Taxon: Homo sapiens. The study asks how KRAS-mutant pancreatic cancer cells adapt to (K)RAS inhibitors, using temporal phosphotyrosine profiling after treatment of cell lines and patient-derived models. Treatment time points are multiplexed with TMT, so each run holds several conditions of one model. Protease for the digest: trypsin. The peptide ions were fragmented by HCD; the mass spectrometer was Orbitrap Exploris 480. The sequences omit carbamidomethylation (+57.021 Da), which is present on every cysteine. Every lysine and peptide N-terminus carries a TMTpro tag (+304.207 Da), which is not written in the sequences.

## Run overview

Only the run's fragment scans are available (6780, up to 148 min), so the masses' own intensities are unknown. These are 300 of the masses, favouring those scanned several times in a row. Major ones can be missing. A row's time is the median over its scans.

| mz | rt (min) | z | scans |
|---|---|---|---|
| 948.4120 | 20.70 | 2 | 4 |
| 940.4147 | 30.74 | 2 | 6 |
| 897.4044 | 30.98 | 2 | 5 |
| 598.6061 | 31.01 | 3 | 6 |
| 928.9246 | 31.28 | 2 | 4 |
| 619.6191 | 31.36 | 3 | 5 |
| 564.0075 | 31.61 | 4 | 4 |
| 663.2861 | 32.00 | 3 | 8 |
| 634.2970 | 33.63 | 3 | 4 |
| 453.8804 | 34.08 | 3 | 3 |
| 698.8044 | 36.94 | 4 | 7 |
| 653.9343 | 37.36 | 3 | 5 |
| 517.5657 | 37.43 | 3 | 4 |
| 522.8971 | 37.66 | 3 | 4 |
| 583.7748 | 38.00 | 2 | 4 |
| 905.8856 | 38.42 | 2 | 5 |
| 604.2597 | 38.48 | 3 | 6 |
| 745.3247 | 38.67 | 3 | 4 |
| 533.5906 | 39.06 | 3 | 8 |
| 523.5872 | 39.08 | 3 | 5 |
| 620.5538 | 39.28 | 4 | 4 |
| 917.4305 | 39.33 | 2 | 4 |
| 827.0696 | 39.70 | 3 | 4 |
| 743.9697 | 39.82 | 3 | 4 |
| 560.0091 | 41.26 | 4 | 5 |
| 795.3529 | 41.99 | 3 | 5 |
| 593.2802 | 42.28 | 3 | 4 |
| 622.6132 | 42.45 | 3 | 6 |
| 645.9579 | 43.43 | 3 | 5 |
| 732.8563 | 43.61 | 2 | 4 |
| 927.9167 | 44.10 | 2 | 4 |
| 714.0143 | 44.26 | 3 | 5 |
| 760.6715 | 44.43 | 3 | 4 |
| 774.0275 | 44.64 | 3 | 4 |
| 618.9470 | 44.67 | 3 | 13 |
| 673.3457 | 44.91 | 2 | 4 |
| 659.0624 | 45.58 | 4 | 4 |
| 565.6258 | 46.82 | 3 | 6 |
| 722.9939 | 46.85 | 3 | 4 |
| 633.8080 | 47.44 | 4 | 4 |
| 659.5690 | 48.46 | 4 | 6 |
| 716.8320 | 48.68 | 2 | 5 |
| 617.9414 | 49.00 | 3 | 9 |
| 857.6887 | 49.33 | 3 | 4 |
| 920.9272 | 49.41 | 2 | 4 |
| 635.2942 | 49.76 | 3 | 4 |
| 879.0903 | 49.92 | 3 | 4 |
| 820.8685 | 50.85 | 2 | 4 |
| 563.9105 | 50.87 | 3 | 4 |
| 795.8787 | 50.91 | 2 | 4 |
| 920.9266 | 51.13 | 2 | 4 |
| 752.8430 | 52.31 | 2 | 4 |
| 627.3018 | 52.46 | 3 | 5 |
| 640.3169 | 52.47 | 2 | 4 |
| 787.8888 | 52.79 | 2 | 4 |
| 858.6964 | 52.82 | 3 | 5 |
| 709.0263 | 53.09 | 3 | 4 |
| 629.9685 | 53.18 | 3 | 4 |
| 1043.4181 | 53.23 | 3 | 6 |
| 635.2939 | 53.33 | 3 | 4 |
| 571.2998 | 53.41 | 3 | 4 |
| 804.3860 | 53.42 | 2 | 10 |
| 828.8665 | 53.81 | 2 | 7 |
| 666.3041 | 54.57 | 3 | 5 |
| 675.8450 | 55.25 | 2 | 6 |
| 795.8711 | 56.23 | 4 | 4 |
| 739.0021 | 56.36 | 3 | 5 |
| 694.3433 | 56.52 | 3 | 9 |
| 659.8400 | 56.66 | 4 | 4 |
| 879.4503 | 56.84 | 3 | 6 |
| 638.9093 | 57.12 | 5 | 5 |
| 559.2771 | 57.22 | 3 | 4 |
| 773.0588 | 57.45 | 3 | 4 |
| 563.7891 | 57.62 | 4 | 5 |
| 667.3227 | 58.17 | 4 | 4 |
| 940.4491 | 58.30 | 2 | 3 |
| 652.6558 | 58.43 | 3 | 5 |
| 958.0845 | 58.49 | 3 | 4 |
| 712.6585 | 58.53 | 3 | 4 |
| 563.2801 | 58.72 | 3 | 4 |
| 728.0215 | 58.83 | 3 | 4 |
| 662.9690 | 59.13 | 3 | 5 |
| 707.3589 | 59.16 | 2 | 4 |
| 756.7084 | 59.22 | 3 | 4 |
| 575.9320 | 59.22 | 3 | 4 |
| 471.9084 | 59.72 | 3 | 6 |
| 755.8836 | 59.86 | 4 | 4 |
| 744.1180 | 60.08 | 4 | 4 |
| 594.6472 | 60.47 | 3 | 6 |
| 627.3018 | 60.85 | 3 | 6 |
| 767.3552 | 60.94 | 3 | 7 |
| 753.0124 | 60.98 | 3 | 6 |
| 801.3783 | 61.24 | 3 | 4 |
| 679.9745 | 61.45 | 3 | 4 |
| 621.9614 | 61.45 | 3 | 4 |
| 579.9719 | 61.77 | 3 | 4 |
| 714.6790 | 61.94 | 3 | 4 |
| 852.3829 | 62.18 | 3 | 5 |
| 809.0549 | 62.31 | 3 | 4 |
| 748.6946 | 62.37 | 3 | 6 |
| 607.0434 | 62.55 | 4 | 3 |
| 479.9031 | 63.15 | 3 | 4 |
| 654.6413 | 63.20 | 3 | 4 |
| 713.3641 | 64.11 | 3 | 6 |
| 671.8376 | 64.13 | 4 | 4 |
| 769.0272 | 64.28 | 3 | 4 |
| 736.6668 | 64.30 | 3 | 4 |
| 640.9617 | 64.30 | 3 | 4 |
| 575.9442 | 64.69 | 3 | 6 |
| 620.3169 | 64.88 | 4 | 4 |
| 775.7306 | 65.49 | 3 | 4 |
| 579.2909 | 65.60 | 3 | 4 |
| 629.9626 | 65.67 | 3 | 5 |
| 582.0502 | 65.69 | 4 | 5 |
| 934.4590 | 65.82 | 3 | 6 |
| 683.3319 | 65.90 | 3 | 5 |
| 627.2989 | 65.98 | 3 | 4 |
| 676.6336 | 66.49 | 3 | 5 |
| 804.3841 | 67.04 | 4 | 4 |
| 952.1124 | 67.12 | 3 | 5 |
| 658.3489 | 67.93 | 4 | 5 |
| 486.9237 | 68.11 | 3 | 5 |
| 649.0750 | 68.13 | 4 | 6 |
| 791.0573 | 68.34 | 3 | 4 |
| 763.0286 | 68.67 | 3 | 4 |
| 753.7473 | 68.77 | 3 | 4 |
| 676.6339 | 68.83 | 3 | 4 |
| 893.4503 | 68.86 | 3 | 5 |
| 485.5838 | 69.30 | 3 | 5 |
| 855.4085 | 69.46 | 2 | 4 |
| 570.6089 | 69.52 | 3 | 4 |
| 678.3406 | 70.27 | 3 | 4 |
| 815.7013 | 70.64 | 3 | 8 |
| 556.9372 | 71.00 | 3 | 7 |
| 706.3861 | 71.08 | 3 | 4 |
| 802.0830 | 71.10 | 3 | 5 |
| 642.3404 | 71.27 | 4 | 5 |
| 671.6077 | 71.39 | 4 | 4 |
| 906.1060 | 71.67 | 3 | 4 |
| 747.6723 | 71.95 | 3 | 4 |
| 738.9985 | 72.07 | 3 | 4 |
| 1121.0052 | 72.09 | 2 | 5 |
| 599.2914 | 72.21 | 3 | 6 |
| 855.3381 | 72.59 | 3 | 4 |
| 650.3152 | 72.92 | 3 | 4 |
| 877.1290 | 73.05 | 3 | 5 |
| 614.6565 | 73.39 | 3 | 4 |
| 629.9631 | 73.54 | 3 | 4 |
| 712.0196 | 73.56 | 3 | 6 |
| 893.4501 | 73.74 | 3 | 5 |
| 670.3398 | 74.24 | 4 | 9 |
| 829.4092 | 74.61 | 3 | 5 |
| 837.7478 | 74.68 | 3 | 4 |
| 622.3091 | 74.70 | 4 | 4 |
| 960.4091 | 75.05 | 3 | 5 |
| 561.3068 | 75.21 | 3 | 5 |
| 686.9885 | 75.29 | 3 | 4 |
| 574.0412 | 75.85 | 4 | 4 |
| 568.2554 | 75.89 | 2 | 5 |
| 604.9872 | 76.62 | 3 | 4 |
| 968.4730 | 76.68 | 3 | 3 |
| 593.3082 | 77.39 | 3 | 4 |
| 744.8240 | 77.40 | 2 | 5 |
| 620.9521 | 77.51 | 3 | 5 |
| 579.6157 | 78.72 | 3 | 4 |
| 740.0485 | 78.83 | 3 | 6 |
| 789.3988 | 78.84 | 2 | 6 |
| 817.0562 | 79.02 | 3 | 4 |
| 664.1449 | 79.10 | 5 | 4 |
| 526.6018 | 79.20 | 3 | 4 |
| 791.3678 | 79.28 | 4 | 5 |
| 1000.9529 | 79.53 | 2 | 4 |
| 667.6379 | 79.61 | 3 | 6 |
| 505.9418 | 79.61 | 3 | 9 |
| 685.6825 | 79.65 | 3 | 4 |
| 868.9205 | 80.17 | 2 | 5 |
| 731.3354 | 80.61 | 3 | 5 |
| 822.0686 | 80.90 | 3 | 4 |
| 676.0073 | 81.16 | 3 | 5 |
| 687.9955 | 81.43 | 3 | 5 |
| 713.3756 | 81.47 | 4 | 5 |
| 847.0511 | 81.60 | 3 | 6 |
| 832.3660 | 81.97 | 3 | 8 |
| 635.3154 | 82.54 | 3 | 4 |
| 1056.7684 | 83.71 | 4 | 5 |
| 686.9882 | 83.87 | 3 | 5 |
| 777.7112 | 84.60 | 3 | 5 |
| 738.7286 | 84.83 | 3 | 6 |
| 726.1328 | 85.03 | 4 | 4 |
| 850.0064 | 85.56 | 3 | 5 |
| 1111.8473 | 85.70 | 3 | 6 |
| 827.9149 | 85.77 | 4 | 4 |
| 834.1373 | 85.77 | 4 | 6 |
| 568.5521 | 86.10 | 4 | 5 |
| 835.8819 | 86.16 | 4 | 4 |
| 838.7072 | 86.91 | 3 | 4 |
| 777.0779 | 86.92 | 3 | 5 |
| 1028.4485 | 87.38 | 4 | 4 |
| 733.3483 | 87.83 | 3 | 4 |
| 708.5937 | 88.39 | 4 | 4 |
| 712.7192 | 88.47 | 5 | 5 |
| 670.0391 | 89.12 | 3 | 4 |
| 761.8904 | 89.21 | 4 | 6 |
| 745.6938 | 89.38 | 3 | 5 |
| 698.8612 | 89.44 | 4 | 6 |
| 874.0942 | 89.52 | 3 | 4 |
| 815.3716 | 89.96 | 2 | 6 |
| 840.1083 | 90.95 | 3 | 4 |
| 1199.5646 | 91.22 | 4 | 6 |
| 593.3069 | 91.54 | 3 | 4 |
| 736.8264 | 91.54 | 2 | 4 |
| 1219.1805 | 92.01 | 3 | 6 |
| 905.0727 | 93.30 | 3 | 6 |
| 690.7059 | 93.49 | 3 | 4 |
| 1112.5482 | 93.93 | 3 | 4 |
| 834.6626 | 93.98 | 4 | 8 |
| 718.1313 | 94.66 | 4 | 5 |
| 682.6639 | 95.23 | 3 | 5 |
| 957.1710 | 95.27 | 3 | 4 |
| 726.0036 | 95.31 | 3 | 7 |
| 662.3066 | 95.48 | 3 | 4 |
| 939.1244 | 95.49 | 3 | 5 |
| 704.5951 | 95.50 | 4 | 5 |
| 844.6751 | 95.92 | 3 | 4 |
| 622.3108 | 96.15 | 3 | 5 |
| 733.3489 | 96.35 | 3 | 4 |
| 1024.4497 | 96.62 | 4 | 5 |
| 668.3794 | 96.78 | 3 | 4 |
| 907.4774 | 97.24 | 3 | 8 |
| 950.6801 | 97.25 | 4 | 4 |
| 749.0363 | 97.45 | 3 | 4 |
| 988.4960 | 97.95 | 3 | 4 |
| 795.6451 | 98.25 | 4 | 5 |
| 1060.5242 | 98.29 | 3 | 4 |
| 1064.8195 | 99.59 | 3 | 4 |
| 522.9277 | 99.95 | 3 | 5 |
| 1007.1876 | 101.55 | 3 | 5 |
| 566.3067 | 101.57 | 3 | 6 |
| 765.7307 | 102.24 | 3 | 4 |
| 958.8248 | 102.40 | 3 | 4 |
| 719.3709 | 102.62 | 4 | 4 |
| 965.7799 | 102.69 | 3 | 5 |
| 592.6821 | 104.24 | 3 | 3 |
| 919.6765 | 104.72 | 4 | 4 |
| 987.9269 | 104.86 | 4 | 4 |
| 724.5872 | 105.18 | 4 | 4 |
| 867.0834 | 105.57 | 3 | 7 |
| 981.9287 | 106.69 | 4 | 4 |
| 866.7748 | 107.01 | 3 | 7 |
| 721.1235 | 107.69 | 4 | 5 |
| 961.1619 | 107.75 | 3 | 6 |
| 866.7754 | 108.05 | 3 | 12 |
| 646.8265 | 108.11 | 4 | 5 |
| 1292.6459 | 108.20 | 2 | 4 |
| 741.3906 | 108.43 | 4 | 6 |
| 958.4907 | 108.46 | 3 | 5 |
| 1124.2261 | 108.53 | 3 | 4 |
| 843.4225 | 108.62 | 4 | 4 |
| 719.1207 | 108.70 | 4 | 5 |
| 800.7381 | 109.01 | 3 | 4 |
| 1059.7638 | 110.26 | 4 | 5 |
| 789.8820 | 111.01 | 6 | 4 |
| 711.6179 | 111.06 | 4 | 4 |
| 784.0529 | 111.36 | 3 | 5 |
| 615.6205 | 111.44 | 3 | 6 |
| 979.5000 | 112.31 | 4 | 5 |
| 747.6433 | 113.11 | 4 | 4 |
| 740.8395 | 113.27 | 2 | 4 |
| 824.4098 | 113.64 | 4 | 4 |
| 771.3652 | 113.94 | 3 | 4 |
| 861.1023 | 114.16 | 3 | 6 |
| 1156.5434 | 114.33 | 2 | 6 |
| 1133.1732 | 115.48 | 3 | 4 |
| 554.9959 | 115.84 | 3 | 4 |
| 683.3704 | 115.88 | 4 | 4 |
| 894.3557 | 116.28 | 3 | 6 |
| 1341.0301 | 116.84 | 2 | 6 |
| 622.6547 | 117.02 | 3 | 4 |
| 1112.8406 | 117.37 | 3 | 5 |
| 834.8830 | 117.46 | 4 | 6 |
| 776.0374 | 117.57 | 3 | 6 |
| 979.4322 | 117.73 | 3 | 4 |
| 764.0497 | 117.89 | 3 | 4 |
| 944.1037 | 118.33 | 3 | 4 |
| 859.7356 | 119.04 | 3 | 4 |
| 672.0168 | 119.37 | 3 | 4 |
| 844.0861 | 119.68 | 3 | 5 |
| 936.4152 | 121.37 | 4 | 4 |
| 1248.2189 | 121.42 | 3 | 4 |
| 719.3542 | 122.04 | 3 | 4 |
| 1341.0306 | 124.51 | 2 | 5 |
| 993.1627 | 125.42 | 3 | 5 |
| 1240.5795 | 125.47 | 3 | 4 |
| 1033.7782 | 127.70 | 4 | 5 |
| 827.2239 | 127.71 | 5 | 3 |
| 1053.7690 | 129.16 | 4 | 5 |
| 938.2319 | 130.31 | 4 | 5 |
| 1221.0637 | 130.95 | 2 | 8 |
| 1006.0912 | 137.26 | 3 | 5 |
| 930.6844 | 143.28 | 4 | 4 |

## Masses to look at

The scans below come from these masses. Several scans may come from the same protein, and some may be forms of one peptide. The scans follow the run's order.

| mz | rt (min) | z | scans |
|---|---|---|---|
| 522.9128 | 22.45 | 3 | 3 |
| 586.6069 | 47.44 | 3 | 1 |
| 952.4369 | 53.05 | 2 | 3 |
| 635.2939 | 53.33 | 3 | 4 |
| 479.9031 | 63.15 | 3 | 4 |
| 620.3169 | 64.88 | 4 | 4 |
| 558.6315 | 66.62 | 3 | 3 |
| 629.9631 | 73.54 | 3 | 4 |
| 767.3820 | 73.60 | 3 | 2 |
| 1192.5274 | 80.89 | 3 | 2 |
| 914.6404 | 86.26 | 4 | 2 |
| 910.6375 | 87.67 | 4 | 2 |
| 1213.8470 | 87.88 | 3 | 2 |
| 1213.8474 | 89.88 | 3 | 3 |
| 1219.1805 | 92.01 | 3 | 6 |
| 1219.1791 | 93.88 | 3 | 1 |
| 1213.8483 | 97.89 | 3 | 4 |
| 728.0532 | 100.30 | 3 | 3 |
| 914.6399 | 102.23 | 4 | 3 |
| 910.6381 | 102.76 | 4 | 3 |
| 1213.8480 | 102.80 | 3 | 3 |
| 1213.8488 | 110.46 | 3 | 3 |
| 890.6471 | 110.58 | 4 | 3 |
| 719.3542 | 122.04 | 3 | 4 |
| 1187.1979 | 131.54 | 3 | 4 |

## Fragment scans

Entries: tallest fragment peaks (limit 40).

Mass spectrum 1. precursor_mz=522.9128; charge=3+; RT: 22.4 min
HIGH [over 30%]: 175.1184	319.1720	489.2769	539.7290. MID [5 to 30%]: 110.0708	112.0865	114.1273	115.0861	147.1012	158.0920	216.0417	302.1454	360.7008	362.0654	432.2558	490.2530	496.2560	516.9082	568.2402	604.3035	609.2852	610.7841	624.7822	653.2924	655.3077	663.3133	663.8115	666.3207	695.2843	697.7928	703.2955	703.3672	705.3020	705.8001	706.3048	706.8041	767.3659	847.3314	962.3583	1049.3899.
Best candidate: GRSDY[Phospho]DGIGSR
Match confidence: 0.99
From: ATP-dependent RNA helicase DDX3X (DDX3X, O00571)
What each peak is:
ion	m/z
y5	489.2769
y3	319.1720
b6(2+)	539.7290
y1	175.1184
b4(2+)	360.7008
y1-NH3	158.0920
b7(2+)	568.2402
y7	847.3314
b4-NH3	703.3672
y6	604.3035
imm(Y(ph))	216.0417
parent-H2O(3+)	516.9082
imm(R-NH3)	112.0865
b9(2+)	653.2924
y3-NH3	302.1454
y9	1049.3899
b8(2+)	624.7822
y4	432.2558
y8	962.3583
parent-H3PO4(3+)	490.2530

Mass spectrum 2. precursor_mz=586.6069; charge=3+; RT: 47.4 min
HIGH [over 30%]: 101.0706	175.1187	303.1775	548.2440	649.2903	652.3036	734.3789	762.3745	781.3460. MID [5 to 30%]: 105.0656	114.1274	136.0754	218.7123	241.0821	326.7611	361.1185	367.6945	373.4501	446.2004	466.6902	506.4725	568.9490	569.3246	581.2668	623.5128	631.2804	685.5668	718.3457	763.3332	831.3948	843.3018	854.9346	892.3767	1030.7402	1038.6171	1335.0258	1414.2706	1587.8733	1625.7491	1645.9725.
Best candidate: Y[Phospho]TISQEAYDQR
Match confidence: 0.99
From: Tubulin-folding cofactor B (TBCB, Q99426)
What each peak is:
ion	m/z
y2	303.1775
y5	652.3036
y6	781.3460
b2	649.2903
b3	762.3745
y1	175.1187
a3	734.3789
imm(Q)	101.0706
b1	548.2440
y4	581.2668
b2-H2O	631.2804
imm(Y)	136.0754
y7-NH3	892.3767
b4-H2O	831.3948
y6-H2O	763.3332
y7-H2O(2+)	446.2004

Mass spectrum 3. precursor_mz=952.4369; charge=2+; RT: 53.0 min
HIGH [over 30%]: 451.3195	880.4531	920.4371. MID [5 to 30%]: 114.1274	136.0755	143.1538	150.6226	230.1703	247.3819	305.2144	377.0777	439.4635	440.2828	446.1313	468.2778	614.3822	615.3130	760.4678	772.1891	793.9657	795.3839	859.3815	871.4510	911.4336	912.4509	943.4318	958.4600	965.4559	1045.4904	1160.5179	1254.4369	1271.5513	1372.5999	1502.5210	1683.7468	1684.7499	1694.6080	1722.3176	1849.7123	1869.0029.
Best candidate: YM[Oxidation]EDSTY[Phospho]YK
Match confidence: 0.98
From: Focal adhesion kinase 1 (PTK2, Q05397)
What each peak is:
ion	m/z
parent-CH4SO(2+)	920.4371
y1	451.3195
a1	440.2828
b1	468.2778
b4-CH4SO	795.3839
y2	614.3822
y6	1160.5179
intact tag	305.2144
b4	859.3815
y5	1045.4904
y7-H2O	1271.5513
y4	958.4600
imm(Y)	136.0755
parent-H2O(2+)	943.4318
y8-CH4SO	1372.5999
b2	615.3130

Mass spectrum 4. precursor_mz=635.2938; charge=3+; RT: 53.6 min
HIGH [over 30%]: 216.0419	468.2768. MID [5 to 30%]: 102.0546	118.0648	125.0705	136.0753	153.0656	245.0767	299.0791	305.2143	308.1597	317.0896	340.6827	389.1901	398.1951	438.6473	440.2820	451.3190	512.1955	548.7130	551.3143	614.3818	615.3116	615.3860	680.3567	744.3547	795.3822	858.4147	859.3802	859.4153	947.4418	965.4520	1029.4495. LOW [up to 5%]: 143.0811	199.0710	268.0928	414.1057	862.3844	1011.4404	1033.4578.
The same neutral mass as scan 3, at another charge. Recurring here: that scan's b1, b2, b4, y1 and y2.
Best candidate: YM[Oxidation]EDSTY[Phospho]YK
Match confidence: 0.70
Other possibilities: YM[Oxidation]EDST[Phospho]YYK, 0.15; YM[Oxidation]EDS[Phospho]TYYK, 0.10
From: Focal adhesion kinase 1 (PTK2, Q05397)
What each peak is (top candidate):
ion	m/z
imm(Y(ph))	216.0419
b1	468.2768
y1	451.3190
b2	615.3116
imm(Y)	136.0753
y2	614.3818
b6-H2O	1029.4495
imm(E)	102.0546
b4-CH4SO	795.3822
b4	859.3802
b3	744.3547
a1	440.2820
intact tag	305.2143
b3-CH4SO	680.3567
b2-CH4SO	551.3143

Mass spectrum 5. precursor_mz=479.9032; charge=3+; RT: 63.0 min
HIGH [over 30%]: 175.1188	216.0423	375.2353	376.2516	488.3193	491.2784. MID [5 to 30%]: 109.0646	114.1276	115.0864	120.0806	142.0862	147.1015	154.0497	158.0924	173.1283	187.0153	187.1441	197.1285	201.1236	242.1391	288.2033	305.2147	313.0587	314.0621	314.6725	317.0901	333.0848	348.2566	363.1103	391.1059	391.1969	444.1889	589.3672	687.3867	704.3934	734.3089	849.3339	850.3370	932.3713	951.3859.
Best candidate: ADY[Phospho]DTLSLR
Match confidence: 0.99
From: Plakophilin-3 (PKP3, Q9Y446)
What each peak is:
ion	m/z
b2	491.2784
y3	375.2353
imm(Y(ph))	216.0423
y4	488.3193
y1	175.1188
b1	376.2516
b4	849.3339
y5	589.3672
b3	734.3089
y1-NH3	158.0924
y2	288.2033
intact tag	305.2147
internal-LS-CO	173.1283
internal-LS	201.1236
b5-H2O	932.3713
a1	348.2566
y6	704.3934

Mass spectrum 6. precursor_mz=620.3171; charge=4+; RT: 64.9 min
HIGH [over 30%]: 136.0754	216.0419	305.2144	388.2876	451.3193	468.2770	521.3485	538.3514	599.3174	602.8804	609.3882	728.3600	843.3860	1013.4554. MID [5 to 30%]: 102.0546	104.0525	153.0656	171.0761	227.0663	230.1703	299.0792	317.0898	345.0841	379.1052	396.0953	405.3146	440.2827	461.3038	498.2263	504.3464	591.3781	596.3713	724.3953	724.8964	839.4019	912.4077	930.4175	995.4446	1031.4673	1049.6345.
Best candidate: YMEDSTY[Phospho]YKASK
Match confidence: 0.95
From: Focal adhesion kinase 1 (PTK2, Q05397)
What each peak is:
ion	m/z
imm(Y(ph))	216.0419
b1	468.2770
y2	538.3514
y3	609.3882
b4	843.3860
b2	599.3174
y4(2+)	521.3485
intact tag	305.2144
y5(2+)	602.8804
imm(Y)	136.0754
y1	451.3193
b3	728.3600
b6-H2O	1013.4554
imm(M)	104.0525
y6(2+) M+1	724.8964
imm(E)	102.0546
b5	930.4175
y6(2+)	724.3953
b5-H2O	912.4077
internal-TY[Phospho]	345.0841
internal-YK	596.3713
internal-TY[Phospho]-CO	317.0898
b6	1031.4673
internal-Y[Phospho]YK	839.4019
a1	440.2827
y3-H2O	591.3781
internal-KA	504.3464

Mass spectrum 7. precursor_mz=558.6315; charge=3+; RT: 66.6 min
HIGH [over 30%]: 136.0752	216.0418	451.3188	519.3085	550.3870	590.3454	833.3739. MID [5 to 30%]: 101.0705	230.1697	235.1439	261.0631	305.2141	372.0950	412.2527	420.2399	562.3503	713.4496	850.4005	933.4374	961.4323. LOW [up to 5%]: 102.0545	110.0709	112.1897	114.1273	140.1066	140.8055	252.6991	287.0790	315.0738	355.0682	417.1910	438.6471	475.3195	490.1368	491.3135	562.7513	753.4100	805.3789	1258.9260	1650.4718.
Best candidate: DVAY[Phospho]QYVK
Match confidence: 0.99
From: Single-stranded DNA-binding protein, mitochondrial (SSBP1, Q04837)
What each peak is:
ion	m/z
b3	590.3454
imm(Y(ph))	216.0418
imm(Y)	136.0752
y1	451.3188
y2	550.3870
b4	833.3739
b2	519.3085
b5	961.4323
imm(Q)	101.0705
b1	420.2399
y3	713.4496
intact tag	305.2141
a3	562.3503
internal-Y[Phospho]Q	372.0950
a5	933.4374
internal-AY[Phospho]-CO	287.0790
a4	805.3789
internal-AY[Phospho]	315.0738
a2	491.3135

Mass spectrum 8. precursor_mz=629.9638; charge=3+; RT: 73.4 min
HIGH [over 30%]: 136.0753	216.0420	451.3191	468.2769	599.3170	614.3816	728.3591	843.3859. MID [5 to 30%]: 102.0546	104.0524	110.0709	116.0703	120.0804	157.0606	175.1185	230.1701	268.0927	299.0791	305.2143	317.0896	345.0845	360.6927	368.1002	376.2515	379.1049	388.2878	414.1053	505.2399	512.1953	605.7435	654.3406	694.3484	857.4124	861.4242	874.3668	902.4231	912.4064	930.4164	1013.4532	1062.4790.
Against scan 3, this peptide measures about 15.99 Da lighter. Recurring here: that scan's b1, y1 and y2. Shifted by that mass: that scan's b2 to 599.3170, b4 to 843.3859.
Best candidate: YMEDSTY[Phospho]YK
Match confidence: 0.75
Other possibilities: YMEDSTYY[Phospho]K, 0.25
From: Focal adhesion kinase 1 (PTK2, Q05397)
What each peak is (top candidate):
ion	m/z
y1	451.3191
imm(Y(ph))	216.0420
imm(Y)	136.0753
y2	614.3816
b1	468.2769
b4	843.3859
b2	599.3170
b3	728.3591
b6-H2O	1013.4532
y3	857.4124
b5	930.4164
b5-H2O	912.4064
imm(E)	102.0546
imm(M)	104.0524
intact tag	305.2143
internal-TY[Phospho]-CO	317.0896
internal-TY[Phospho]	345.0845
a5	902.4231

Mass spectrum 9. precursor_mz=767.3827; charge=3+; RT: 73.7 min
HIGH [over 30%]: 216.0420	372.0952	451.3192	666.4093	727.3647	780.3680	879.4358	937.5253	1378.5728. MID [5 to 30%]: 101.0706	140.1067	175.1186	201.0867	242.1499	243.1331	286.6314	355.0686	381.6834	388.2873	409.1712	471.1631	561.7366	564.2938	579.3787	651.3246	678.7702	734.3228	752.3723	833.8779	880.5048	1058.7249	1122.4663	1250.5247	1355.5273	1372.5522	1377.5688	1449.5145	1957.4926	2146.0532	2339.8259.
Best candidate: SGDSEVY[Phospho]QLGDVSQK
Match confidence: 0.99
From: Single-stranded DNA-binding protein, mitochondrial (SSBP1, Q04837)
What each peak is:
ion	m/z
b6	879.4358
b5	780.3680
y3	666.4093
imm(Y(ph))	216.0420
y1	451.3192
y6	937.5253
internal-Y[Phospho]Q	372.0952
b8	1250.5247
b7	1122.4663
imm(Q)	101.0706
internal-QL	242.1499
y5	880.5048
b4	651.3246
y2	579.3787
b3	564.2938
internal-VY[Phospho]Q	471.1631
y10-NH3(2+)	752.3723

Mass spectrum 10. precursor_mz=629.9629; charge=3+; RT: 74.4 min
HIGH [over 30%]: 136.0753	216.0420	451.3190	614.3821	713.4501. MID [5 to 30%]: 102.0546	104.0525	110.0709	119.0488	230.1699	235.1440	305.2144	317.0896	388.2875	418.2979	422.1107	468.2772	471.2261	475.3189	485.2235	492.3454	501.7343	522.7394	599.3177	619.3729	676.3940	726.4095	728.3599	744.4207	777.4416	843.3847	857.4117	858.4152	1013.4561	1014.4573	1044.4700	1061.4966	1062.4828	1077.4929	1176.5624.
Compared with scan 3, this peptide measures about 15.99 Da lighter. The peaks in common include scan 3's b1, y1 and y2. Moved by the same mass: scan 3's b2 to 599.3177, b4 to 843.3847.
Best candidate: YMEDSTY[Phospho]YK
Match confidence: 0.65
Other possibilities: YMEDS[Phospho]TYYK, 0.20; YMEDST[Phospho]YYK, 0.15
From: Focal adhesion kinase 1 (PTK2, Q05397)
What each peak is (top candidate):
ion	m/z
y2	614.3821
y1	451.3190
imm(Y(ph))	216.0420
imm(Y)	136.0753
b1	468.2772
intact tag	305.2144
imm(E)	102.0546
b4	843.3847
b3	728.3599
b6-H2O M+1	1014.4573
b2	599.3177
y3	857.4117
b6-H2O	1013.4561
imm(M)	104.0525

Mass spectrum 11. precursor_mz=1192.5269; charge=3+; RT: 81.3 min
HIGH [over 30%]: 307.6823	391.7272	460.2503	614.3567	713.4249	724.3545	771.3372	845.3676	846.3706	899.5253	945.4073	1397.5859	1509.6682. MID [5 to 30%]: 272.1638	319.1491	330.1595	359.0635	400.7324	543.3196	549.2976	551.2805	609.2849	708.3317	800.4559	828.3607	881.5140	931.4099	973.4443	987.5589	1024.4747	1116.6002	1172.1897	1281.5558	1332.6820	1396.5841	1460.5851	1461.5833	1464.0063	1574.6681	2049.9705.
Best candidate: THAVSVSETDDY[Phospho]AEIIDEEDTYTM[Oxidation]PSTR
Match confidence: 0.65
Other possibilities: THAVSVS[Phospho]ETDDYAEIIDEEDTYTM[Oxidation]PSTR, 0.25
From: Focal adhesion kinase 1 (PTK2, Q05397)
What each peak is (top candidate):
ion	m/z
y4	460.2503
b4	713.4249
b3	614.3567
b14(2+)	945.4073
b12(2+)	845.3676
b6	899.5253
y13-CH4SO	1509.6682
b3(2+)	307.6823
b5-H2O(2+)	391.7272
b2	543.3196
b5(2+)	400.7324
y12 M+1	1461.5833
internal-DY[Phospho]	359.0635
y11-CH4SO	1281.5558
b2(2+)	272.1638
b8-H2O(2+)	549.2976
y6	708.3317
y12	1460.5851
b5	800.4559
b6-H2O	881.5140
y12-CH4SO	1396.5841

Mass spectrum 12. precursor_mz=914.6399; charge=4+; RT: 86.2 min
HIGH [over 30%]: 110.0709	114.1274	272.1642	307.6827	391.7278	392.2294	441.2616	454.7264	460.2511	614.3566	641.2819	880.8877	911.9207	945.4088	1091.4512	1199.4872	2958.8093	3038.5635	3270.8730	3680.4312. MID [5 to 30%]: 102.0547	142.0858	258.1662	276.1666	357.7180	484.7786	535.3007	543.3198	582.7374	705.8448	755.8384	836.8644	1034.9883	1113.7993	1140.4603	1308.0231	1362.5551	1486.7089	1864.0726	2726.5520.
Best candidate: THAVS[Phospho]VSETDDYAEIIDEEDTY[Phospho]TM[Oxidation]PSTR
Match confidence: 0.85
From: Focal adhesion kinase 1 (PTK2, Q05397)
What each peak is:
ion	m/z
b2(2+)	272.1642
b3(2+)	307.6827
imm(H)	110.0709
b14(2+)	945.4088
b5-H3PO4(2+)	391.7278
b6-H3PO4(2+)	441.2616
b3	614.3566
b13(2+)	880.8877
y4	460.2511
b2	543.3198
y2	276.1666
imm(E)	102.0547
b7-H3PO4(2+)	484.7786

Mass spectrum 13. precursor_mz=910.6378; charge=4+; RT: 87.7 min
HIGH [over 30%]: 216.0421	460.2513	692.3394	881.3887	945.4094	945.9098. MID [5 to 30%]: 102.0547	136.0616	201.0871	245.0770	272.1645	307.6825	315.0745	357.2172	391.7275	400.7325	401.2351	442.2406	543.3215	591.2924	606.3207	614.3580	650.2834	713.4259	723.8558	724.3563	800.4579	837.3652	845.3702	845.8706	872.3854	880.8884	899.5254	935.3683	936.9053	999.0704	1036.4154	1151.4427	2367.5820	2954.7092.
Relative to scan 12, the neutral mass is about 16.01 Da lighter. Shared peaks include that scan's b2, b2(2+), b3, b3(2+), b13(2+), b14(2+) and y4.
Best candidate: THAVSVSETDDY[Phospho]AEIIDEEDTY[Phospho]TMPSTR
Match confidence: 0.98
From: Focal adhesion kinase 1 (PTK2, Q05397)
What each peak is:
ion	m/z
y4	460.2513
b14(2+) M+1	945.9098
b13(2+) M+1	881.3887
b14(2+)	945.4094
imm(Y(ph))	216.0421
y6	692.3394
b5	800.4579
y7	935.3683
b4	713.4259
b12(2+) M+1	845.8706
b11(2+) M+1	724.3563
y9	1151.4427
b13(2+)	880.8884
b11(2+)	723.8558
b2(2+)	272.1645
b6	899.5254
b4(2+)	357.2172
b3(2+)	307.6825
b12(2+)	845.3702
internal-AE	201.0871
b3	614.3580
y5	591.2924
y8	1036.4154
imm(E)	102.0547
b5(2+)	400.7325
y4-H2O	442.2406
b2	543.3215
internal-DE	245.0770
b5-H2O(2+)	391.7275
internal-Y[Phospho]A	315.0745

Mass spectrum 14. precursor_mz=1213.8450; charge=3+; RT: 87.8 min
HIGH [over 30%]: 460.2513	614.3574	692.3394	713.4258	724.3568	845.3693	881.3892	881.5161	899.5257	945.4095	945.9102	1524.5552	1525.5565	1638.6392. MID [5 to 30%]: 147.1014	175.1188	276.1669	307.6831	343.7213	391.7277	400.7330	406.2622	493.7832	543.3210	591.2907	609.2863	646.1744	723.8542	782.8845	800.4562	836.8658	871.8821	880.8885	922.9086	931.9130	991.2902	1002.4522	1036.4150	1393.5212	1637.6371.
Same neutral mass as scan 13, at another charge and at about the same time. The peaks in common include that scan's b11(2+), b12(2+), b13(2+), b14(2+), y4, y5, y6 and y8.
Best candidate: THAVSVSETDDY[Phospho]AEIIDEEDTY[Phospho]TMPSTR
Match confidence: 0.98
From: Focal adhesion kinase 1 (PTK2, Q05397)
What each peak is:
ion	m/z
y4	460.2513
b12(2+)	845.3693
b4	713.4258
b13(2+) M+1	881.3892
y12 M+1	1525.5565
y12	1524.5552
b3	614.3574
y6	692.3394
b6-H2O	881.5161
b6	899.5257
b14(2+)	945.4095
y1	175.1188
y8	1036.4150
b5	800.4562
b7(2+)	493.7832
b13(2+)	880.8885
b5(2+)	400.7330
b3(2+)	307.6831
b2	543.3210
b11(2+)	723.8542
b1	406.2622
b13-H2O(2+)	871.8821
b5-H2O(2+)	391.7277
y2	276.1669
y5	591.2907
y13	1637.6371

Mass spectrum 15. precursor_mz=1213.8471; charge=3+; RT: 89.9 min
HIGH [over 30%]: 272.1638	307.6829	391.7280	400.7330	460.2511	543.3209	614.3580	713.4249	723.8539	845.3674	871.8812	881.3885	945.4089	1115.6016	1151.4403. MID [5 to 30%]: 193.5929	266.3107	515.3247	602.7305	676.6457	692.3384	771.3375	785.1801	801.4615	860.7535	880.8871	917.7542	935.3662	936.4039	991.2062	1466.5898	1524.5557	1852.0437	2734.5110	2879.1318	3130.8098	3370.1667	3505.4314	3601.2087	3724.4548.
The same neutral mass as scan 13, at another charge, but 2 min later. Recurring here: scan 13's b11(2+), b12(2+), b13(2+), b14(2+), y4, y6, y7 and y9.
Best candidate: THAVSVSETDDY[Phospho]AEIIDEEDTY[Phospho]TMPSTR
Match confidence: 0.99
From: Focal adhesion kinase 1 (PTK2, Q05397)
What each peak is:
ion	m/z
y4	460.2511
b5-H2O(2+)	391.7280
b14(2+)	945.4089
b3	614.3580
b5(2+)	400.7330
b8	1115.6016
b4	713.4249
b12(2+)	845.3674
b11(2+)	723.8539
y9	1151.4403
b2	543.3209
b3(2+)	307.6829
b13(2+) M+1	881.3885
b2(2+)	272.1638
b13-H2O(2+)	871.8812
y6	692.3384
b14-H2O(2+)	936.4039
y12	1524.5557
y7	935.3662
a2	515.3247
b13(2+)	880.8871

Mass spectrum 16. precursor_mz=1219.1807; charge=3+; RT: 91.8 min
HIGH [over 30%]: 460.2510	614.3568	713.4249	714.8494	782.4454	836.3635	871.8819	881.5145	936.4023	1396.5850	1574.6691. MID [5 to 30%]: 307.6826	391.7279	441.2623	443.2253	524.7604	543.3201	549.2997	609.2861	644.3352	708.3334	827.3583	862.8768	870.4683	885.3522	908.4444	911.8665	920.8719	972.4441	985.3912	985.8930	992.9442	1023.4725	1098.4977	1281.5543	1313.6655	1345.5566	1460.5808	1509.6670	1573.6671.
The same neutral mass as scan 12, in a different charge state, but 6 min later. A modification may sit on another residue here, which would move the fragments between the two sites. Recurring here: scan 12's b2, b3, b3(2+) and y4.
Best candidate: THAVS[Phospho]VSETDDY[Phospho]AEIIDEEDTYTM[Oxidation]PSTR
Match confidence: 0.95
From: Focal adhesion kinase 1 (PTK2, Q05397)
What each peak is:
ion	m/z
y4	460.2510
b6-H3PO4	881.5145
b14-H3PO4(2+)	936.4023
b12-H3PO4(2+)	836.3635
y12-CH4SO	1396.5850
b3	614.3568
b13-H3PO4(2+)	871.8819
b11-H3PO4(2+)	714.8494
b4	713.4249
b5-H3PO4	782.4454
y13 M+1	1574.6691
b6-H3PO4(2+)	441.2623
y8	972.4441
b12(2+)	885.3522
y12	1460.5808
b14(2+) M+1	985.8930
y8-CH4SO	908.4444
y13-CH4SO	1509.6670
y13	1573.6671
b8-H3PO4(2+)	549.2997
y9-CH4SO	1023.4725
b5-H3PO4(2+)	391.7279
b13(2+)	920.8719
y11	1345.5566
b14(2+)	985.3912
b7-H2O(2+)	524.7604
b2	543.3201
y4-NH3	443.2253
b3(2+)	307.6826
y6-CH4SO	644.3352
y11-CH4SO	1281.5543
b13-H2O(2+)	911.8665
b15-H3PO4(2+)	992.9442
b10-H3PO4	1313.6655
y6	708.3334

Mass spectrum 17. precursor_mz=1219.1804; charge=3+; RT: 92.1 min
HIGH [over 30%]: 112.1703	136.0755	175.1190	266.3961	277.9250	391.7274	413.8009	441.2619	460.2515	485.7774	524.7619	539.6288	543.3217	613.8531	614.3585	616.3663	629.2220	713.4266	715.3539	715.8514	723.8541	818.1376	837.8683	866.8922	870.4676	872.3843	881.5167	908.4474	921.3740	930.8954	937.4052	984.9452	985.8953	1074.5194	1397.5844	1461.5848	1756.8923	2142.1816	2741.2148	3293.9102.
Best candidate: THAVS[Phospho]VS[Phospho]ETDDYAEIIDEEDTYTM[Oxidation]PSTR
Match confidence: 0.25
Other possibilities: THAVS[Phospho]VSETDDY[Phospho]AEIIDEEDTYTM[Oxidation]PSTR, 0.20; THAVSVSETDDY[Phospho]AEIIDEEDTY[Phospho]TM[Oxidation]PSTR, 0.20; THAVS[Phospho]VSETDDYAEIIDEEDTY[Phospho]TM[Oxidation]PSTR, 0.15
From: Focal adhesion kinase 1 (PTK2, Q05397), if the peptide is right
What each peak is (top candidate):
ion	m/z
y4	460.2515
b3	614.3585
b4	713.4266
b6-H3PO4	881.5167
y8-CH4SO	908.4474
b5-H3PO4(2+)	391.7274
b2	543.3217
y1	175.1190
imm(Y)	136.0755
b7-H3PO4(2+)	524.7619
b6-H3PO4(2+)	441.2619

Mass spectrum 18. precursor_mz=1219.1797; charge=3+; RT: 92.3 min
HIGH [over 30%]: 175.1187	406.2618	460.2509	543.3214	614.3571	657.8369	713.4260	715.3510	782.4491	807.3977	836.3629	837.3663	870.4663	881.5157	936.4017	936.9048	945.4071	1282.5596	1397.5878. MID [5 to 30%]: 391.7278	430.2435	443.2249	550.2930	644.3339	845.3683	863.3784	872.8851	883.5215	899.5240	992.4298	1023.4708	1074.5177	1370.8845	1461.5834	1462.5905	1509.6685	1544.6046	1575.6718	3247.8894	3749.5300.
The same precursor as scan 16. A modification may sit on another residue here, which would move the fragments between the two sites. Shared peaks include scan 16's b2, b3, b4 and y4.
Best candidate: THAVSVSETDDY[Phospho]AEIIDEEDTY[Phospho]TM[Oxidation]PSTR
Match confidence: 0.50
Other possibilities: THAVSVSETDDY[Phospho]AEIIDEEDT[Phospho]YTM[Oxidation]PSTR, 0.10; THAVSVS[Phospho]ETDDYAEIIDEEDTY[Phospho]TM[Oxidation]PSTR, 0.05
From: Focal adhesion kinase 1 (PTK2, Q05397), if the peptide is right
What each peak is (top candidate):
ion	m/z
y4	460.2509
b14-H2O(2+) M+1	936.9048
b6-H2O	881.5157
b14-H2O(2+)	936.4017
b3	614.3571
b2	543.3214
b14(2+)	945.4071
b5-H2O	782.4491
y1	175.1187
b12-H2O(2+)	836.3629
b4	713.4260
b1	406.2618
b5-H2O(2+)	391.7278
y6-CH4SO	644.3339
b12(2+)	845.3683
b6	899.5240
y4-NH3	443.2249

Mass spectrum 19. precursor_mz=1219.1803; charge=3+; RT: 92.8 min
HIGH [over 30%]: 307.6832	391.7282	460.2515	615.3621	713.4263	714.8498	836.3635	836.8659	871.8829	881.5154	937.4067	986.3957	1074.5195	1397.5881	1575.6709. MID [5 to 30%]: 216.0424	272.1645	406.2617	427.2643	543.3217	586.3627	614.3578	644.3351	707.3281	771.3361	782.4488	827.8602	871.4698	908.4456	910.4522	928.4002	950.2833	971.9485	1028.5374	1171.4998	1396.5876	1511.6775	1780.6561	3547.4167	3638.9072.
The same precursor as scan 16. Recurring here: that scan's b2, b3, b3(2+), b4 and y4.
Best candidate: THAVS[Phospho]VSETDDY[Phospho]AEIIDEEDTYTM[Oxidation]PSTR
Match confidence: 0.60
Other possibilities: THAVS[Phospho]VSETDDYAEIIDEEDTY[Phospho]TM[Oxidation]PSTR, 0.10; THAVS[Phospho]VSETDDYAEIIDEEDT[Phospho]YTM[Oxidation]PSTR, 0.05
From: Focal adhesion kinase 1 (PTK2, Q05397), if the peptide is right
What each peak is (top candidate):
ion	m/z
y4	460.2515
b4	713.4263
b12-H3PO4(2+) M+1	836.8659
b12-H3PO4(2+)	836.3635
b5-H3PO4(2+)	391.7282
b11-H3PO4(2+)	714.8498
b6-H3PO4	881.5154
b13-H3PO4(2+)	871.8829
b3(2+)	307.6832
y12-CH4SO M+1	1397.5881
b3	614.3578
b2(2+)	272.1645
b2	543.3217
imm(Y(ph))	216.0424
a3	586.3627
b5-H3PO4	782.4488
y12-CH4SO	1396.5876
y8-CH4SO	908.4456
b1	406.2617
y6-CH4SO	644.3351

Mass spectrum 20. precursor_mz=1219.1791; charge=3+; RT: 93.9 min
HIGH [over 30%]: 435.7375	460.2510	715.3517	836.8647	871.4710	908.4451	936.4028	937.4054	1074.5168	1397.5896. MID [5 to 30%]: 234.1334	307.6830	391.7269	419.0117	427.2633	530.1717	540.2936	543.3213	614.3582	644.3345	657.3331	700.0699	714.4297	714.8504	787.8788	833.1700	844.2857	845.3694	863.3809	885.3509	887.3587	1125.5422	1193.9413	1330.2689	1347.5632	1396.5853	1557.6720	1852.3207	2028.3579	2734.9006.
Same precursor as scan 16, but 2 min later. Recurring here: that scan's b2, b3, b3(2+), b12(2+) and y4.
Best candidate: THAVS[Phospho]VSETDDY[Phospho]AEIIDEEDTYTM[Oxidation]PSTR
Match confidence: 0.60
Other possibilities: THAVS[Phospho]VSETDDYAEIIDEEDTY[Phospho]TM[Oxidation]PSTR, 0.15; THAVS[Phospho]VSETDDYAEIIDEEDT[Phospho]YTM[Oxidation]PSTR, 0.05
From: Focal adhesion kinase 1 (PTK2, Q05397), if the peptide is right
What each peak is (top candidate):
ion	m/z
y4	460.2510
b14-H3PO4(2+)	936.4028
y12-CH4SO M+1	1397.5896
y8-CH4SO	908.4451
b3	614.3582
b2	543.3213
y12-CH4SO	1396.5853
b5-H3PO4(2+)	391.7269
b10-H3PO4(2+)	657.3331
b12(2+)	885.3509
b3(2+)	307.6830
y6-CH4SO	644.3345
b11-H3PO4(2+)	714.8504

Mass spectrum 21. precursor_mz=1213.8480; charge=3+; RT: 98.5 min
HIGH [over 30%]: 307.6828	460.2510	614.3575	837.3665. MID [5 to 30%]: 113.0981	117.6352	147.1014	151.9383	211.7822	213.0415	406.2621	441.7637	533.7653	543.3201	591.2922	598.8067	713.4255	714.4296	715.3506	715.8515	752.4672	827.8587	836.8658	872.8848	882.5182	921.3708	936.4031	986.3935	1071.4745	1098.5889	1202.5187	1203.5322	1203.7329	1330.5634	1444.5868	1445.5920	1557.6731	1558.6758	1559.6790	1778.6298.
Best candidate: THAVS[Phospho]VSETDDY[Phospho]AEIIDEEDTYTMPSTR
Match confidence: 0.40
Other possibilities: THAVSVS[Phospho]ETDDY[Phospho]AEIIDEEDTYTMPSTR, 0.40; THAVS[Phospho]VSET[Phospho]DDYAEIIDEEDTYTMPSTR, 0.05
From: Focal adhesion kinase 1 (PTK2, Q05397)
What each peak is (top candidate):
ion	m/z
y4	460.2510
b3(2+)	307.6828
b3	614.3575
y13 M+2	1559.6790
b14-H3PO4(2+)	936.4031
y9	1071.4745
b4	713.4255
y5	591.2922
y12	1444.5868
y13 M+1	1558.6758
b2	543.3201
b1	406.2621
y13	1557.6731
b7(2+)	533.7653

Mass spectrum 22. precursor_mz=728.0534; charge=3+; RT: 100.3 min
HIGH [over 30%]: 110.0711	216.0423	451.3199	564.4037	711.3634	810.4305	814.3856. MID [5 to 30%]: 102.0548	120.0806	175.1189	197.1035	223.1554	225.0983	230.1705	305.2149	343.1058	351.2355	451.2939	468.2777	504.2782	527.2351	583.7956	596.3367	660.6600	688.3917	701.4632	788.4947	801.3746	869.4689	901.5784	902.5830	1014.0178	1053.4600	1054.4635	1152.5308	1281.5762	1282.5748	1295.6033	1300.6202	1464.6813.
Best candidate: YQDVY[Phospho]VELSHIK
Match confidence: 0.99
From: TRIO and F-actin-binding protein (TRIOBP, Q9H2D6)
What each peak is:
ion	m/z
y1	451.3199
imm(H)	110.0711
y2	564.4037
b3	711.3634
b4	810.4305
imm(Y(ph))	216.0423
b5 M+1	1054.4635
y4	788.4947
b1	468.2777
b5	1053.4600
y3	701.4632
y3(2+)	351.2355
internal-VY[Phospho]	343.1058
internal-SH	225.0983
b6	1152.5308
b2	596.3367
b7	1281.5762
internal-SH-CO	197.1035
intact tag	305.2149
imm(E)	102.0548
y5(2+)	451.2939
y5 M+1	902.5830
y5	901.5784

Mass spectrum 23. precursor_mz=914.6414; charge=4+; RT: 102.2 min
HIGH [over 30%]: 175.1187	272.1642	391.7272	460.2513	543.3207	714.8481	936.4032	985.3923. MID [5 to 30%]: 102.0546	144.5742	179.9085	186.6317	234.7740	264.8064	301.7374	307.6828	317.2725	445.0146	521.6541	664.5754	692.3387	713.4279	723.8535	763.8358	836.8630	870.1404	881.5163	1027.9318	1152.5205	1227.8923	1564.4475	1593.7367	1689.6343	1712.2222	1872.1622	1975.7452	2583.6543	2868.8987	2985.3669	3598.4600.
The same precursor as scan 12, but 16 min later. A modification may sit on another residue here, which would move the fragments between the two sites. The peaks in common include that scan's b2, b2(2+), b3(2+) and y4.
Best candidate: THAVS[Phospho]VSETDDY[Phospho]AEIIDEEDTYTM[Oxidation]PSTR
Match confidence: 0.75
From: Focal adhesion kinase 1 (PTK2, Q05397), if the peptide is right
What each peak is:
ion	m/z
y4	460.2513
b14(2+)	985.3923
y1	175.1187
b5-H3PO4(2+)	391.7272
b14-H3PO4(2+)	936.4032
b2(2+)	272.1642
b11-H3PO4(2+)	714.8481
b2	543.3207
b4	713.4279
imm(E)	102.0546
y10-CH4SO	1152.5205
b3(2+)	307.6828
b6-H3PO4	881.5163
b11(2+)	763.8358

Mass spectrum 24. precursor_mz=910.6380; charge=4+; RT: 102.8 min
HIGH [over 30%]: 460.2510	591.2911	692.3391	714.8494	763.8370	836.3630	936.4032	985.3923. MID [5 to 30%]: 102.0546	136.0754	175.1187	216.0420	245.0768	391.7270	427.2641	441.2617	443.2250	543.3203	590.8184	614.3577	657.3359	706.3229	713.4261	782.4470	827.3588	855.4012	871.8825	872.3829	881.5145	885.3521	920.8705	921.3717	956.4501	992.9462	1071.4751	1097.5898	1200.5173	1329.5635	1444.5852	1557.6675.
The same precursor as scan 13, but 15 min later. A modification may sit on another residue here, which would move the fragments between the two sites. Shared peaks include that scan's b2, b3, b4, y4, y5 and y6.
Best candidate: THAVS[Phospho]VSETDDY[Phospho]AEIIDEEDTYTMPSTR
Match confidence: 0.98
From: Focal adhesion kinase 1 (PTK2, Q05397)
What each peak is:
ion	m/z
y4	460.2510
y6	692.3391
b11-H3PO4(2+)	714.8494
b14(2+)	985.3923
b11(2+)	763.8370
b12-H3PO4(2+)	836.3630
b14-H3PO4(2+)	936.4032
y5	591.2911
y7	855.4012
imm(E)	102.0546
b6-H3PO4	881.5145
imm(Y)	136.0754
b13(2+) M+1	921.3717
b4	713.4261
b13-H3PO4(2+) M+1	872.3829
y12	1444.5852
y8	956.4501
imm(Y(ph))	216.0420
y9	1071.4751
b12(2+)	885.3521
b3	614.3577
b13(2+)	920.8705
internal-DE	245.0768
b5-H3PO4(2+)	391.7270
b2	543.3203
b13-H3PO4(2+)	871.8825
y1	175.1187
y10	1200.5173
b5-H3PO4	782.4470
y4-NH3	443.2250
y13	1557.6675
b8-H3PO4	1097.5898
b10-H3PO4(2+)	657.3359
y11	1329.5635
b6-H3PO4(2+)	441.2617
b15-H3PO4(2+)	992.9462
b10(2+)	706.3229

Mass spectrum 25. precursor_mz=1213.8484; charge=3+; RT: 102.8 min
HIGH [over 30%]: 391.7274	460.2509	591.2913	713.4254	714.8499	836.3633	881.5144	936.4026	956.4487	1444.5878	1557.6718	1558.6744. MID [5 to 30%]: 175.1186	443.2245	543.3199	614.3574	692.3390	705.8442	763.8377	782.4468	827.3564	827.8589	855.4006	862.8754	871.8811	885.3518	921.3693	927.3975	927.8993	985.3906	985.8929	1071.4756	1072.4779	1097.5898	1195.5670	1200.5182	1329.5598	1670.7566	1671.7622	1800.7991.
Same neutral mass as scan 24, at another charge and at about the same time. Shared peaks include scan 24's y6, y7, y8, y9, y10, y11, y12 and y13.
Best candidate: THAVS[Phospho]VSETDDY[Phospho]AEIIDEEDTYTMPSTR
Match confidence: 0.95
From: Focal adhesion kinase 1 (PTK2, Q05397)
What each peak is:
ion	m/z
y4	460.2509
y12	1444.5878
b4	713.4254
b6-H3PO4	881.5144
y13 M+1	1558.6744
b14-H3PO4(2+)	936.4026
b5-H3PO4(2+)	391.7274
y13	1557.6718
y8	956.4487
y5	591.2913
b12-H3PO4(2+)	836.3633
b11-H3PO4(2+)	714.8499
y6	692.3390
b3	614.3574
b14(2+) M+1	985.8929
b13-H3PO4(2+)	871.8811
y9 M+1	1072.4779
b2	543.3199
y9	1071.4756
b14(2+)	985.3906
y10	1200.5182
y11	1329.5598
y4-NH3	443.2245
y14 M+1	1671.7622
b12(2+)	885.3518
b5-H3PO4	782.4468
y7	855.4006
y1	175.1186
b8-H3PO4	1097.5898
b8	1195.5670
y14	1670.7566
b11(2+)	763.8377

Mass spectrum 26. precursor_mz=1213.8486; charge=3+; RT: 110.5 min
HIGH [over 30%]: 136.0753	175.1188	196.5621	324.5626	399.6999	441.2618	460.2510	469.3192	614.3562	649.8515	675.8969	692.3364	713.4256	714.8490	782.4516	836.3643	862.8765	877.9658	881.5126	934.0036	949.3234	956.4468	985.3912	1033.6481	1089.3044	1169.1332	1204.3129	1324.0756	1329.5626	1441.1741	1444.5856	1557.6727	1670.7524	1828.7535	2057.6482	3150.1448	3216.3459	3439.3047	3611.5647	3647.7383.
Same precursor as scan 25, but 8 min later. Shared peaks include that scan's y1, y4, y6, y8, y11, y12, y13 and y14.
Best candidate: THAVS[Phospho]VSETDDY[Phospho]AEIIDEEDTYTMPSTR
Match confidence: 0.90
From: Focal adhesion kinase 1 (PTK2, Q05397)
What each peak is:
ion	m/z
y4	460.2510
b4	713.4256
y13	1557.6727
b6-H3PO4	881.5126
imm(Y)	136.0753
b14(2+)	985.3912
y6	692.3364
b11-H3PO4(2+)	714.8490
y11	1329.5626
b3	614.3562
y8	956.4468
y12	1444.5856
b6-H3PO4(2+)	441.2618
y1	175.1188
b12-H3PO4(2+)	836.3643
y14	1670.7524
b5-H3PO4	782.4516

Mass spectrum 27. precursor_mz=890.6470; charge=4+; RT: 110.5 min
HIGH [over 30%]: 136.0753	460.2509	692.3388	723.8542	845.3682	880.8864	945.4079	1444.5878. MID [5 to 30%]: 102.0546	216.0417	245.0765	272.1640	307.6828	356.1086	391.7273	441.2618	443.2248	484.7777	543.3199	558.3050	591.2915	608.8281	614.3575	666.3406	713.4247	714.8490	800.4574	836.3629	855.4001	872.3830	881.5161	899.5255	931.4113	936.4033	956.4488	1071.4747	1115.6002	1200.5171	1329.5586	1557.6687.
Compared with scan 14, this peptide measures about 79.95 Da lighter. Shared peaks include that scan's b6, b11(2+), b12(2+), b13(2+), b14(2+), y4, y5 and y6. Moved by the same mass: scan 14's y8 to 956.4488, y12 to 1444.5878, y13 to 1557.6687.
Best candidate: THAVSVSETDDY[Phospho]AEIIDEEDTYTMPSTR
Match confidence: 0.99
From: Focal adhesion kinase 1 (PTK2, Q05397)
What each peak is:
ion	m/z
y4	460.2509
b14(2+)	945.4079
b13(2+)	880.8864
b11(2+)	723.8542
b12(2+)	845.3682
y6	692.3388
imm(Y)	136.0753
y12	1444.5878
y5	591.2915
b4	713.4247
y8	956.4488
y9	1071.4747
b5-H2O(2+)	391.7273
imm(Y(ph))	216.0417
b6	899.5255
b10(2+)	666.3406
imm(E)	102.0546
y7	855.4001
b3	614.3575
y4-NH3	443.2248
b11-H2O(2+)	714.8490
y10	1200.5171
b14-H2O(2+)	936.4033
b6-H2O	881.5161
internal-DE	245.0765
b3(2+)	307.6828
b9(2+)	608.8281
b2	543.3199
b12-H2O(2+)	836.3629
b8	1115.6002
b6-H2O(2+)	441.2618
y13	1557.6687
b8(2+)	558.3050
b5	800.4574
b7-H2O(2+)	484.7777
b2(2+)	272.1640
y11	1329.5586

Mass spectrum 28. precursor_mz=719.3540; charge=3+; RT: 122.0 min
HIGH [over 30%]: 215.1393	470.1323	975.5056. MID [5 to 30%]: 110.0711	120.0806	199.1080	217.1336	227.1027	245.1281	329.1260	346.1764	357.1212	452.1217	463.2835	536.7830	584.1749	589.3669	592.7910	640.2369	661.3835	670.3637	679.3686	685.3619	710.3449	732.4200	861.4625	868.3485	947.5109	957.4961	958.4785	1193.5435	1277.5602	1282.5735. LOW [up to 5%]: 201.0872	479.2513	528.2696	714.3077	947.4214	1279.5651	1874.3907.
Best candidate: GTPTAENPEY[Phospho]LGLDVPV
Match confidence: 0.90
From: Receptor tyrosine-protein kinase erbB-2 (ERBB2, P04626)
What each peak is:
ion	m/z
y2	215.1393
b7	975.5056
internal-PEY[Phospho]	470.1323
b6	861.4625
b2	463.2835
internal-PE	227.1027
b4	661.3835
b5	732.4200
internal-NPEY[Phospho]	584.1749
b7-H2O	957.4961
b7-NH3	958.4785
internal-TP	199.1080
internal-Y[Phospho]L-CO	329.1260
internal-PEY[Phospho]-H2O	452.1217
internal-Y[Phospho]L	357.1212
a7	947.5109
internal-PEY[Phospho]LG	640.2369
internal-AE	201.0872

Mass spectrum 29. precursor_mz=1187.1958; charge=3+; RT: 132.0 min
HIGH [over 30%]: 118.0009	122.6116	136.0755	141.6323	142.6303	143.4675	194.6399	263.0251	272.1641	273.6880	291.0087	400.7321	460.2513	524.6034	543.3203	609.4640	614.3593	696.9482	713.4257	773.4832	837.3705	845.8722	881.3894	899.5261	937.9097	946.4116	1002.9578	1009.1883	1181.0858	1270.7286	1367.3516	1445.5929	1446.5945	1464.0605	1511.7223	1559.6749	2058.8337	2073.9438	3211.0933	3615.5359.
Best candidate: THAVSVSETDDY[Phospho]AEIIDEEDTYTMPSTR
Match confidence: 0.30
Other possibilities: THAVSVSETDDYAEIIDEEDTY[Phospho]TMPSTR, 0.25
From: Focal adhesion kinase 1 (PTK2, Q05397), if the peptide is right
What each peak is (top candidate):
ion	m/z
y4	460.2513
b4	713.4257
b6	899.5261
b3	614.3593
b5(2+)	400.7321
b2	543.3203
b2(2+)	272.1641
imm(Y)	136.0755

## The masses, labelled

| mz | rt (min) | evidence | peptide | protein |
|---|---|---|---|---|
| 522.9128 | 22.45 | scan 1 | GRSDY[Phospho]DGIGSR | DDX3X |
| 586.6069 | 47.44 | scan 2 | Y[Phospho]TISQEAYDQR | TBCB |
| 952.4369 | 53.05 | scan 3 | YM[Oxidation]EDSTY[Phospho]YK | PTK2 |
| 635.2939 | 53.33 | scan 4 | YM[Oxidation]EDSTY[Phospho]YK (site uncertain) | PTK2 |
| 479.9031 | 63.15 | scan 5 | ADY[Phospho]DTLSLR | PKP3 |
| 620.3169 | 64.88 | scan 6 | YMEDSTY[Phospho]YKASK | PTK2 |
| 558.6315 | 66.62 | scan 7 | DVAY[Phospho]QYVK | SSBP1 |
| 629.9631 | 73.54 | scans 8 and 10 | YMEDSTY[Phospho]YK (site uncertain) | PTK2 |
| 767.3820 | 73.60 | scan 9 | SGDSEVY[Phospho]QLGDVSQK | SSBP1 |
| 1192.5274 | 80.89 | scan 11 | THAVSVSETDDY[Phospho]AEIIDEEDTYTM[Oxidation]PSTR (site uncertain) | PTK2 |
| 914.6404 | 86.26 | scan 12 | THAVS[Phospho]VSETDDYAEIIDEEDTY[Phospho]TM[Oxidation]PSTR | PTK2 |
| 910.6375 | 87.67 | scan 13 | THAVSVSETDDY[Phospho]AEIIDEEDTY[Phospho]TMPSTR | PTK2 |
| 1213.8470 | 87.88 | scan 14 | THAVSVSETDDY[Phospho]AEIIDEEDTY[Phospho]TMPSTR | PTK2 |
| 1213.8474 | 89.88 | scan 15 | THAVSVSETDDY[Phospho]AEIIDEEDTY[Phospho]TMPSTR | PTK2 |
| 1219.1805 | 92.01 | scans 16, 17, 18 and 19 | THAVS[Phospho]VSETDDY[Phospho]AEIIDEEDTYTM[Oxidation]PSTR | PTK2 |
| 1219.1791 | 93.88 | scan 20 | THAVS[Phospho]VSETDDY[Phospho]AEIIDEEDTYTM[Oxidation]PSTR (uncertain) | PTK2, if the peptide is right |
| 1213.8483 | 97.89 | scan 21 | THAVS[Phospho]VSETDDY[Phospho]AEIIDEEDTYTMPSTR (site uncertain) | PTK2 |
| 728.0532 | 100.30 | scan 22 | YQDVY[Phospho]VELSHIK | TRIOBP |
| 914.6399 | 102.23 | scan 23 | THAVS[Phospho]VSETDDY[Phospho]AEIIDEEDTYTM[Oxidation]PSTR (uncertain) | PTK2, if the peptide is right |
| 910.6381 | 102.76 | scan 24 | THAVS[Phospho]VSETDDY[Phospho]AEIIDEEDTYTMPSTR | PTK2 |
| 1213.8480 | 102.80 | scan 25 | THAVS[Phospho]VSETDDY[Phospho]AEIIDEEDTYTMPSTR | PTK2 |
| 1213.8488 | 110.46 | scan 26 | THAVS[Phospho]VSETDDY[Phospho]AEIIDEEDTYTMPSTR | PTK2 |
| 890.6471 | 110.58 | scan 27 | THAVSVSETDDY[Phospho]AEIIDEEDTYTMPSTR | PTK2 |
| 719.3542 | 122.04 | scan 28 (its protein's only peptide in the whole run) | GTPTAENPEY[Phospho]LGLDVPV | ERBB2 (rests on one peptide) |
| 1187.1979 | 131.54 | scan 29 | THAVSVSETDDY[Phospho]AEIIDEEDTYTMPSTR (only a guess) | PTK2, if the peptide is right |

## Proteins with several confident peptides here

- Scans 3, 4, 6, 8, 10, 11, 12, 13, 14, 15, 16, 21, 24, 25, 26 and 27: 3 peptides of Focal adhesion kinase 1 (PTK2, Q05397). These scans cover residues 386-413 and 570-581 of its 1052 residues. Scans 17, 18, 19, 20, 23 and 29 may belong here too.
- Scans 7 and 9: 2 peptides of Single-stranded DNA-binding protein, mitochondrial (SSBP1, Q04837). These scans cover residues 67-81 and 96-103 of its 148 residues.